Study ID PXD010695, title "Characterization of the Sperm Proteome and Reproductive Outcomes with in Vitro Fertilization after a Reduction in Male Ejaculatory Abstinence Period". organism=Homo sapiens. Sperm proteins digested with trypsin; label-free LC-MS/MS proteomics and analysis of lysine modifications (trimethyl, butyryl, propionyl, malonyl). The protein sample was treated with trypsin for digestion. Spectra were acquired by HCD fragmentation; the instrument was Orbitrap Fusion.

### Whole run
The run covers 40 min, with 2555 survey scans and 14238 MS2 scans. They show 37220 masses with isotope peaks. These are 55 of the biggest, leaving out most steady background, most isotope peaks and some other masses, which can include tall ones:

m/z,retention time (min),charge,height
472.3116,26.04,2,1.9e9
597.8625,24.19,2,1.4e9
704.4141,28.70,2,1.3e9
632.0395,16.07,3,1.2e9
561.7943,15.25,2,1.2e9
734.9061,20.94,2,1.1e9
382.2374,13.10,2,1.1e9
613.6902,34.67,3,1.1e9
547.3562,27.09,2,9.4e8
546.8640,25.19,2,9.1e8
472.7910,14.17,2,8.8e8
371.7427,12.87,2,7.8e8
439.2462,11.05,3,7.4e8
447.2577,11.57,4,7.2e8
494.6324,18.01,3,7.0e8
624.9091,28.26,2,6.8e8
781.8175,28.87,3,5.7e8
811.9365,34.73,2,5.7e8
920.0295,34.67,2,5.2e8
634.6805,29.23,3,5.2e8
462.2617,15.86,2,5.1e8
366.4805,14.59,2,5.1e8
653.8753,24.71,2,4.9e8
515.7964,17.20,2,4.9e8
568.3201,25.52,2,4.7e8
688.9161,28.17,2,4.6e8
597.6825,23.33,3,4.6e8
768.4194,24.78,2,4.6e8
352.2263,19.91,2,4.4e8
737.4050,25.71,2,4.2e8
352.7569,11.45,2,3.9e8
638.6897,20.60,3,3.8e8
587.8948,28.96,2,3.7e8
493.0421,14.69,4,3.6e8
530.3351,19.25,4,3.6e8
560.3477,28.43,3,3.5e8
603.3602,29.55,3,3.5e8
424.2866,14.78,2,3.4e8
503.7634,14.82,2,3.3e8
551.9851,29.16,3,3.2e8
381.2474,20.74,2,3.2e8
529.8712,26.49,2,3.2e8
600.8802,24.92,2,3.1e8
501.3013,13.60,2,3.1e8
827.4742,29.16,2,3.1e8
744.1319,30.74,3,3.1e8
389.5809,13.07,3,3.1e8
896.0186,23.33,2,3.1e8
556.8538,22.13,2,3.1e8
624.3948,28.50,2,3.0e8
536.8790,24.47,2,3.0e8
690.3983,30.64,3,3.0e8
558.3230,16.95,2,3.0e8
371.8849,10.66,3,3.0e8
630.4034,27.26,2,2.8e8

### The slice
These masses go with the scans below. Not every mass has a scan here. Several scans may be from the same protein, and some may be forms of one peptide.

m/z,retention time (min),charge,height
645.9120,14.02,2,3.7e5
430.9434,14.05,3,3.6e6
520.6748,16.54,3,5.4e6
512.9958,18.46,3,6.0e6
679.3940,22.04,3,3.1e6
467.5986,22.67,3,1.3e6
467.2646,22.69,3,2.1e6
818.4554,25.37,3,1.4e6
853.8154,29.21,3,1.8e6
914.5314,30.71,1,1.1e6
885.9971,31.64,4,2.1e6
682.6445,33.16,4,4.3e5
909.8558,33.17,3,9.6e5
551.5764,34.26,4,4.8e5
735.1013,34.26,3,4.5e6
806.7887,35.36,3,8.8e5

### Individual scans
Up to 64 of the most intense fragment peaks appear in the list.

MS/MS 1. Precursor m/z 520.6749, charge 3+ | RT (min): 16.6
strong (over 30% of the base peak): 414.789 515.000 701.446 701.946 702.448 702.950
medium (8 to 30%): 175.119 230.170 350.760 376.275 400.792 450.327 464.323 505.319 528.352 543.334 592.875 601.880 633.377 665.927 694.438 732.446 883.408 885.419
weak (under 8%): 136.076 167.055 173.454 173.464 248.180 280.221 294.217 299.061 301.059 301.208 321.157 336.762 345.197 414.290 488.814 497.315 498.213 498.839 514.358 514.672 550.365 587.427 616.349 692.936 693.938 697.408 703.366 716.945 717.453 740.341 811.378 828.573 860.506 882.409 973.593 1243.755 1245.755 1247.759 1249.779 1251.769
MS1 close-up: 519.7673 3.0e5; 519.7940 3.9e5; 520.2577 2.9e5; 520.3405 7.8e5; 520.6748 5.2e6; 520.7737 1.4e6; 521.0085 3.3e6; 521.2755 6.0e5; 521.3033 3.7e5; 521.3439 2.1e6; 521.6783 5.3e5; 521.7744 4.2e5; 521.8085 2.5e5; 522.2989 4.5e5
ID: [TMT6plex]-K[TMT6plex]LQVQEK[TMT6plex] 0.99
Protein: Cilia- and flagella-associated protein 53 (CFAP53, Q96M91)
Interpreted peaks: 230.170: intact tag | 294.217: b1++ | 350.760: b2++ | 376.275: y1 | 414.789: b3++ | 464.323: b4++ | 505.319: y2 | 514.672: prec-H2O+++ | 515.000: prec-NH3+++ | 528.352: b5++ | 587.427: b1 | 592.875: b6++ | 616.349: y3-NH3 | 633.377: y3 | 732.446: y4 | 828.573: b3 | 860.506: y5 | 973.593: y6

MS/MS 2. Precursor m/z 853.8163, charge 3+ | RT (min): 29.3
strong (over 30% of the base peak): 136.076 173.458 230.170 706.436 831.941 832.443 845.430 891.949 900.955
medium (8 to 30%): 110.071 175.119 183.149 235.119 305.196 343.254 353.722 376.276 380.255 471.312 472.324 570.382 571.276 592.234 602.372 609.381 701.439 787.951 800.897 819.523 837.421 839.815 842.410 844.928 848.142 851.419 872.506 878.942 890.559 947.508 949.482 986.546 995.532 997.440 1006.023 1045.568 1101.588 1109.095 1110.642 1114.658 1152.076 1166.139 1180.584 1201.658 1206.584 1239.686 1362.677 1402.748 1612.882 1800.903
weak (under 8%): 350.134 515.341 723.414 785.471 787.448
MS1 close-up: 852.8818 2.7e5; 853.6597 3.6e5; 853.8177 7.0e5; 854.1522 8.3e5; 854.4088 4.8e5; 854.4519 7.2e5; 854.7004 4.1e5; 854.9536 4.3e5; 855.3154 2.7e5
ID: [TMT6plex]-LQVTNSNPENFVLDINRK[TMT6plex] 0.90
Protein: Cilia- and flagella-associated protein 47 (CFAP47, Q6ZTR5)
Interpreted peaks: 230.170: intact tag | 343.254: b1 | 376.276: y1 | 380.255: y4++ | 471.312: b2 | 570.382: b3 | 785.471: b5 | 787.448: y11++ | 787.951: y11++ 13C | 848.142: prec-NH3+++ | 872.506: b6 | 986.546: b7 | 995.532: y15++ | 1109.095: y17++

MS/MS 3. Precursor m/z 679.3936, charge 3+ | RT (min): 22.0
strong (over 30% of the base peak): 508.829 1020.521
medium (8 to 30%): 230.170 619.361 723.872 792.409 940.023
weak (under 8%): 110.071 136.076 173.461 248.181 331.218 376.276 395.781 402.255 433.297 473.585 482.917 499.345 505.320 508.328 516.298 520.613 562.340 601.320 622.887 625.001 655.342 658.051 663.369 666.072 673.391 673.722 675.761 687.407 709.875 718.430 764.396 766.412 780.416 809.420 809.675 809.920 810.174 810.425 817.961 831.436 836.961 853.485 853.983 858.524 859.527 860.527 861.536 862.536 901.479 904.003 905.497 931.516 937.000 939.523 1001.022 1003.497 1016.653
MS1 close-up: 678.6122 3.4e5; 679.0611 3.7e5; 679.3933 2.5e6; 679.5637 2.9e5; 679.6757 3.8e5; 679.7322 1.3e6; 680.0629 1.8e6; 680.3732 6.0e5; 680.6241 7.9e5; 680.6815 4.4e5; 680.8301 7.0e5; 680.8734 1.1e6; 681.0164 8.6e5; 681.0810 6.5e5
ID: [TMT6plex]-TANFEIDPEK[TMT6plex]GK[TMT6plex] 0.99
Protein: Cilia- and flagella-associated protein 47 (CFAP47, Q6ZTR5)
Interpreted peaks: 230.170: intact tag | 331.218: b1 | 376.276: y1 | 395.781: y3++ | 402.255: b2 | 433.297: y2 | 508.829: y5++ | 516.298: b3 | 622.887: y7++ | 663.369: b4 | 673.391: prec-H2O+++ | 673.722: prec-NH3+++ | 687.407: y8++ | 792.409: b5 | 817.961: y10++ | 853.485: y11++ | 853.983: y11++ 13C | 905.497: b6 | 1003.497: b7-NH3 | 1016.653: y5 | 1020.521: b7

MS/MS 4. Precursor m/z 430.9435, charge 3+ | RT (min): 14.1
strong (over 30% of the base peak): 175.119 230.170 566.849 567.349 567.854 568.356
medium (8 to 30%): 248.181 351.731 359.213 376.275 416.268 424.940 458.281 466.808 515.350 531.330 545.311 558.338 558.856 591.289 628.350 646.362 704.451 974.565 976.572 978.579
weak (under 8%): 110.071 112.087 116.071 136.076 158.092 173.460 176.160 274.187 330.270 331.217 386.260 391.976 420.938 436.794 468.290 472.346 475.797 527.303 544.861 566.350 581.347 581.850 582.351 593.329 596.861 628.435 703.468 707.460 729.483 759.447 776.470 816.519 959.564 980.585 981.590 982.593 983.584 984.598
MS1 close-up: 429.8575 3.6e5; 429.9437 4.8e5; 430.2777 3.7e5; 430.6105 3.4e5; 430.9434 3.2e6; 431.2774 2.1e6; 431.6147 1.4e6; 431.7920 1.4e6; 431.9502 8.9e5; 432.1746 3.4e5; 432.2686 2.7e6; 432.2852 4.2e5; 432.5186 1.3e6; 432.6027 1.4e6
ID: [TMT6plex]-EVSTLK[TMT6plex]R 0.99
Protein: Protein O-GlcNAcase (OGA, O60502)
Interpreted peaks: 112.087: R-NH3 immonium | 158.092: y1-NH3 | 175.119: y1 | 230.170: intact tag | 331.217: a1 | 359.213: b1 | 424.940: prec-H2O+++ | 458.281: b2 | 466.808: y6++ | 515.350: y2-NH3 | 527.303: b3-H2O | 545.311: b3 | 558.856: b6++ | 628.350: b4-H2O | 628.435: y3-NH3 | 646.362: b4 | 729.483: y4-NH3 | 759.447: b5 | 816.519: y5-NH3

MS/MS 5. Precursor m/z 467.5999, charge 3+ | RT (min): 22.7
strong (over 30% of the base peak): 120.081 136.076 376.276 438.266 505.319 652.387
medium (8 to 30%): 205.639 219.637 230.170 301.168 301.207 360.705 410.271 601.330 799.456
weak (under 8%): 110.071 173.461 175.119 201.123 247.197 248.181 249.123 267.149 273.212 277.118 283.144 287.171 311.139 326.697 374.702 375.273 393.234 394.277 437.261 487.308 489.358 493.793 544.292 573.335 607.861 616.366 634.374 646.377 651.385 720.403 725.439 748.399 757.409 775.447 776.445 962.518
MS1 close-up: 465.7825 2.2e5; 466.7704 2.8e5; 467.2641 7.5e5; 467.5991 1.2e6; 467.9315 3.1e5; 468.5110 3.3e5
ID: [TMT6plex]-AHYFFEK[TMT6plex] as its M+1 isotope 0.99
Protein: Cilia- and flagella-associated protein 47 (CFAP47, Q6ZTR5)
Interpreted peaks: 110.071: H immonium | 120.081: F immonium | 136.076: Y immonium | 219.637: b2++ | 230.170: intact tag | 249.123: internal FE-CO | 273.212: a1 | 277.118: internal FE | 283.144: internal YF-CO | 301.168: b3++ | 301.207: b1 | 311.139: internal YF | 326.697: y3++ | 374.702: b4++ | 376.276: y1 | 410.271: a2 | 438.266: b2 | 487.308: y2-H2O | 505.319: y2 | 573.335: a3 | 601.330: b3 | 634.374: y3-H2O | 652.387: y3 | 720.403: a4 | 748.399: b4 | 799.456: y4 | 962.518: y5

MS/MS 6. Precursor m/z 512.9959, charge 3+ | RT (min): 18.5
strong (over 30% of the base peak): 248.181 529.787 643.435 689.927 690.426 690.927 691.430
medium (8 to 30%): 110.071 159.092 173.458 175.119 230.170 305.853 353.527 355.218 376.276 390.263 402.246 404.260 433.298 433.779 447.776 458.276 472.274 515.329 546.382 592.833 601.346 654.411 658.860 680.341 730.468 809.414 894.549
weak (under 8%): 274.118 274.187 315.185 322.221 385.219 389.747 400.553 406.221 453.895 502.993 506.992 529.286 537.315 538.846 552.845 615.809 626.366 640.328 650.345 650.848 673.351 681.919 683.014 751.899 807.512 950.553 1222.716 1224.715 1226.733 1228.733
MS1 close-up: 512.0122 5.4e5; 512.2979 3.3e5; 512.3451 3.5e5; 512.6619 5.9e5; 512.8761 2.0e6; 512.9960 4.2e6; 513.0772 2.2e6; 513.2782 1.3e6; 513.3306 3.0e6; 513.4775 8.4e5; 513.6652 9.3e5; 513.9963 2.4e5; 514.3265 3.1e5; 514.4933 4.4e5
ID: [TMT6plex]-K[TMT6plex]GYSPLGK[TMT6plex] 0.99
Protein: Insulin-like peptide INSL6 (INSL6, Q9Y581)
Interpreted peaks: 230.170: intact tag | 322.221: y4++ | 376.276: y1 | 404.260: b3++ | 433.298: y2 | 447.776: b4++ | 506.992: prec-H2O+++ | 546.382: y3 | 552.845: b6++ | 643.435: y4 | 730.468: y5 | 807.512: b3 | 894.549: b4 | 950.553: y7

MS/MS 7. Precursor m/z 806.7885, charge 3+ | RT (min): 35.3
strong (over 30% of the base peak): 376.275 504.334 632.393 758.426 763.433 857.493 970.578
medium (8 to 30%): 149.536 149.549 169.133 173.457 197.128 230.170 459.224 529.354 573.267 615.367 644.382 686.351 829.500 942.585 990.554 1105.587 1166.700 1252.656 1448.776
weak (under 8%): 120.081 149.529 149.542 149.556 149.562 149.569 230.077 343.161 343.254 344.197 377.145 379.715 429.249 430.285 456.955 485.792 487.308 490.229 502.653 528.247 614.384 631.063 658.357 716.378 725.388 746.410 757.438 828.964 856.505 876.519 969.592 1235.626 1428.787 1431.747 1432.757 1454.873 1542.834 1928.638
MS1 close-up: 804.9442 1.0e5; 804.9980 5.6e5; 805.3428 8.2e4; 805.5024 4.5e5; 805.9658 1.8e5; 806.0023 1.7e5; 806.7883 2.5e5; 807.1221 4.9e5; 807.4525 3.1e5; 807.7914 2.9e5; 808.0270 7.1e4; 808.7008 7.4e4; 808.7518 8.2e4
ID: [TMT6plex]-ISVN[Deamidated]NVLPVFDNLMQQK[TMT6plex] 0.98
Protein: Cathepsin D (CTSD, P07339)
Interpreted peaks: 120.081: F immonium | 169.133: internal PV-CO | 197.128: internal PV | 230.077: internal N[Deamidated]N | 230.170: intact tag | 343.161: internal DNL | 343.254: b1 | 344.197: internal PVF | 376.275: y1 | 377.145: internal FDN | 430.285: b2 | 459.224: internal PVFD | 487.308: y2-NH3 | 490.229: internal FDNL | 504.334: y2 | 529.354: b3 | 573.267: internal PVFDN | 614.384: y3-H2O | 615.367: y3-NH3 | 632.393: y3 | 644.382: b4 | 686.351: internal PVFDNL | 716.378: y10-NH3++ | 746.410: y4-NH3 | 758.426: b5 | 763.433: y4 | 829.500: a6 | 857.493: b6 | 876.519: y5 | 942.585: a7 | 970.578: b7 | 990.554: y6 | 1105.587: y7 | 1166.700: b9 | 1235.626: y8-NH3 | 1252.656: y8 | 1428.787: b11 | 1431.747: y10-NH3 | 1432.757: y10-NH3 13C | 1448.776: y10 | 1542.834: b12

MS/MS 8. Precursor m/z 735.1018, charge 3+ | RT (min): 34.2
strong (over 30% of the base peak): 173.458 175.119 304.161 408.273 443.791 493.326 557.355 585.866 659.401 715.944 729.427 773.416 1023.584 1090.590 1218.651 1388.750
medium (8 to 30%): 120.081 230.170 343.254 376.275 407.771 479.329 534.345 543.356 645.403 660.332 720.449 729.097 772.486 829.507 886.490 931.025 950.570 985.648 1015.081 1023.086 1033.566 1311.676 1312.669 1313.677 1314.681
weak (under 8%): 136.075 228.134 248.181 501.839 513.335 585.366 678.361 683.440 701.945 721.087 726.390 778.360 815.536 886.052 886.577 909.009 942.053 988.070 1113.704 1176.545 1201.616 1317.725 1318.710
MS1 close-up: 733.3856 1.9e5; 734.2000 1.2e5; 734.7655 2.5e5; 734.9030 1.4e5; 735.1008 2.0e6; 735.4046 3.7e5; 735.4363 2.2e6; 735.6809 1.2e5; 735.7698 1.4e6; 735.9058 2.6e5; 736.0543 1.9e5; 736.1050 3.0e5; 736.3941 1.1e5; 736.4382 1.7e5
ID: [TMT6plex]-IK[TMT6plex]DAVQGFIINIEER 0.99
Protein: Cilia- and flagella-associated protein 53 (CFAP53, Q96M91)
Interpreted peaks: 120.081: F immonium | 175.119: y1 | 228.134: internal VQ | 230.170: intact tag | 304.161: y2 | 343.254: b1 | 408.273: b3++ | 443.791: b4++ | 493.326: b5++ | 557.355: b6++ | 585.866: b7++ | 659.401: b8++ | 660.332: y5 | 715.944: b9++ | 729.097: prec-H2O+++ | 729.427: prec-NH3+++ | 772.486: b10++ | 773.416: y6 | 815.536: b3 | 829.507: b11++ | 886.052: b12++ | 886.577: b4 | 931.025: y14++ | 942.053: b13-NH3++ | 950.570: b13++ | 985.648: b5 | 1033.566: y8 | 1090.590: y9 | 1113.704: b6 | 1201.616: y10-NH3 | 1218.651: y10 | 1317.725: y11 | 1388.750: y12

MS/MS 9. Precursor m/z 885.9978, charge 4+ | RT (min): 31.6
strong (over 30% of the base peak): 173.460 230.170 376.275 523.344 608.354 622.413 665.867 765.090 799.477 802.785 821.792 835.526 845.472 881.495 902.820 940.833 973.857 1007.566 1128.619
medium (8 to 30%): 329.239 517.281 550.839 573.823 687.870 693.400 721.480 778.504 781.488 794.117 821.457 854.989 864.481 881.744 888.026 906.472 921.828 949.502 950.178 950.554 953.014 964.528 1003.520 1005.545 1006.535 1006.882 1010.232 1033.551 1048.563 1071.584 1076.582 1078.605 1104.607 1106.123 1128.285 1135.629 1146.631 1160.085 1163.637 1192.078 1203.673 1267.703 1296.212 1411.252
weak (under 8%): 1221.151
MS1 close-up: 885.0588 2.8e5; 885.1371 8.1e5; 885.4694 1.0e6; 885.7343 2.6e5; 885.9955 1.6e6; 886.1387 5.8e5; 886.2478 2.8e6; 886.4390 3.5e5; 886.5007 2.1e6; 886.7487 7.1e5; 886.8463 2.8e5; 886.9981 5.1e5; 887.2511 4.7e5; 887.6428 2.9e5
ID: [TMT6plex]-VGELK[TMT6plex]DDDFEK[TMT6plex]ISELGAGN[Deamidated]GGVVFK[TMT6plex] 0.99
Protein: Dual specificity mitogen-activated protein kinase kinase 1 (MAP2K1, Q02750)
Interpreted peaks: 230.170: intact tag | 329.239: b1 | 376.275: y1 | 523.344: y2 | 550.839: b6++ | 608.354: b7++ | 622.413: y3 | 665.867: b8++ | 721.480: y4 | 765.090: b14+++ | 778.504: y5 | 802.785: b15+++ | 821.792: b16+++ | 835.526: y6 | 845.472: b17+++ | 864.481: b18+++ | 881.495: prec-H2O++++ | 881.744: prec-NH3++++ | 902.820: b19+++ | 921.828: b20+++ | 940.833: b21+++ | 950.554: y7 | 973.857: b22+++ | 1006.882: b23+++ | 1007.566: y8 | 1071.584: y24+++ | 1078.605: y9 | 1106.123: y17++ | 1135.629: y10 | 1163.637: y18++ | 1203.673: b15++ | 1221.151: y19++ | 1267.703: b17++ | 1296.212: b18++

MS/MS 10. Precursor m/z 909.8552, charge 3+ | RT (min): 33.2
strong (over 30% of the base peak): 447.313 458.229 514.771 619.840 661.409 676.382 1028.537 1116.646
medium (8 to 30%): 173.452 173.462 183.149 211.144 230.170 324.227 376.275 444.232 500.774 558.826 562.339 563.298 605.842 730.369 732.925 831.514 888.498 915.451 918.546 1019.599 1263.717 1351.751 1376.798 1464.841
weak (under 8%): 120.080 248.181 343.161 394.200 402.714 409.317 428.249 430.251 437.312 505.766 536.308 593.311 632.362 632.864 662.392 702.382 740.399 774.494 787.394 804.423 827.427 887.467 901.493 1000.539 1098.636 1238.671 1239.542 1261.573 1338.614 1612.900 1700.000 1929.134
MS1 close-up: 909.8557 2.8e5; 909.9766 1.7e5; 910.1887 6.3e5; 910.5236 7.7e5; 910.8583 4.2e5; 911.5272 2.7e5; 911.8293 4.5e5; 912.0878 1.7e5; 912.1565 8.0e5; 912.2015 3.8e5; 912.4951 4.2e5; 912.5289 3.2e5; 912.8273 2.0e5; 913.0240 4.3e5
ID: [TMT6plex]-AEYHGQLPILIFPTSGIVDAK[TMT6plex] 0.99
Protein: Cilia- and flagella-associated protein 47 (CFAP47, Q6ZTR5)
Interpreted peaks: 120.080: F immonium | 183.149: internal LP-CO | 211.144: internal LP | 230.170: intact tag | 324.227: internal LPI | 343.161: internal PTSG | 376.275: y1 | 394.200: b5++ | 430.251: b2 | 437.312: internal LPIL | 447.313: y2 | 458.229: b6++ | 505.766: b7-H2O++ | 514.771: b7++ | 558.826: y9++ | 562.339: y3 | 563.298: b8++ | 593.311: b3 | 619.840: b9++ | 632.362: y10++ | 632.864: y10++ 13C | 661.409: y4 | 676.382: b10++ | 730.369: b4 | 732.925: b11++ | 774.494: y5 | 787.394: b5 | 831.514: y6 | 915.451: b6 | 918.546: y7 | 1000.539: a7 | 1019.599: y8 | 1028.537: b7 | 1098.636: y9-H2O | 1116.646: y9 | 1238.671: b9 | 1263.717: y10 | 1351.751: b10 | 1376.798: y11 | 1464.841: b11

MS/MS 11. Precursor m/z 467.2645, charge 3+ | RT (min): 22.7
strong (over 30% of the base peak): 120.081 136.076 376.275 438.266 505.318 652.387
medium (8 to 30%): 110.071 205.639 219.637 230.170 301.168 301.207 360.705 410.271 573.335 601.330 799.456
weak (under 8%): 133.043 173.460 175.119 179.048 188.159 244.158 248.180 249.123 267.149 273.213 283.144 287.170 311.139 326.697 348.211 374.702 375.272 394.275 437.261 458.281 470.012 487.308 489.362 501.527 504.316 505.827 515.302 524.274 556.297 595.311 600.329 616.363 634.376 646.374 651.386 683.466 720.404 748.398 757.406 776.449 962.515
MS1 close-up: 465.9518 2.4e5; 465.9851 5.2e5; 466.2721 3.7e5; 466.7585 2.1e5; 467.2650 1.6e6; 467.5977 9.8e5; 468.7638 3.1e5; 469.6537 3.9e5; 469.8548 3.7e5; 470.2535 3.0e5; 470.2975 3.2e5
ID: [TMT6plex]-AHYFFEK[TMT6plex] 0.99
Protein: Cilia- and flagella-associated protein 47 (CFAP47, Q6ZTR5)
Interpreted peaks: 110.071: H immonium | 120.081: F immonium | 136.076: Y immonium | 219.637: b2++ | 230.170: intact tag | 244.158: y2-H2O++ | 273.213: a1 | 283.144: internal YF-CO | 301.168: b3++ | 301.207: b1 | 311.139: internal YF | 326.697: y3++ | 374.702: b4++ | 376.275: y1 | 410.271: a2 | 438.266: b2 | 487.308: y2-H2O | 505.318: y2 | 573.335: a3 | 601.330: b3 | 634.376: y3-H2O | 652.387: y3 | 720.404: a4 | 748.398: b4 | 799.456: y4 | 962.515: y5

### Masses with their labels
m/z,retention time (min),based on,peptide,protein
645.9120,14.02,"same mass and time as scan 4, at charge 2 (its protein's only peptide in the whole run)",[TMT6plex]-EVSTLK[TMT6plex]R,OGA (rests on one peptide)
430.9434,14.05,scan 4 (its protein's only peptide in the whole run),[TMT6plex]-EVSTLK[TMT6plex]R,OGA (rests on one peptide)
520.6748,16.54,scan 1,[TMT6plex]-K[TMT6plex]LQVQEK[TMT6plex],CFAP53
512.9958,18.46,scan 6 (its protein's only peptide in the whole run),[TMT6plex]-K[TMT6plex]GYSPLGK[TMT6plex],INSL6 (rests on one peptide)
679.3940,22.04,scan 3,[TMT6plex]-TANFEIDPEK[TMT6plex]GK[TMT6plex],CFAP47
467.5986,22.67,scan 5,[TMT6plex]-AHYFFEK[TMT6plex] as its M+1 isotope,CFAP47
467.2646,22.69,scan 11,[TMT6plex]-AHYFFEK[TMT6plex],CFAP47
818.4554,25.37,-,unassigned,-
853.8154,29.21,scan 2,[TMT6plex]-LQVTNSNPENFVLDINRK[TMT6plex],CFAP47
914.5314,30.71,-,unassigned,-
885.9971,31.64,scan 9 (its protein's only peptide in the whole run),[TMT6plex]-VGELK[TMT6plex]DDDFEK[TMT6plex]ISELGAGN[Deamidated]GGVVFK[TMT6plex],MAP2K1 (rests on one peptide)
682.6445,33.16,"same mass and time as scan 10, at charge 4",[TMT6plex]-AEYHGQLPILIFPTSGIVDAK[TMT6plex],CFAP47
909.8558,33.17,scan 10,[TMT6plex]-AEYHGQLPILIFPTSGIVDAK[TMT6plex],CFAP47
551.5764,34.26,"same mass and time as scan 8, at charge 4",[TMT6plex]-IK[TMT6plex]DAVQGFIINIEER,CFAP53
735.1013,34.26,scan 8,[TMT6plex]-IK[TMT6plex]DAVQGFIINIEER,CFAP53
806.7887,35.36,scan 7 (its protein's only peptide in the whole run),[TMT6plex]-ISVN[Deamidated]NVLPVFDNLMQQK[TMT6plex],CTSD (rests on one peptide)

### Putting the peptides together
- Scans 1 and 8: 2 peptides of Cilia- and flagella-associated protein 53 (CFAP53, Q96M91). These scans cover residues 83-97 and 398-404 of its 514 residues.
- Scans 2, 3, 5, 10 and 11: 4 peptides of Cilia- and flagella-associated protein 47 (CFAP47, Q6ZTR5). These scans cover residues 177-197, 452-463, 1529-1535 and 2675-2692 of its 3187 residues.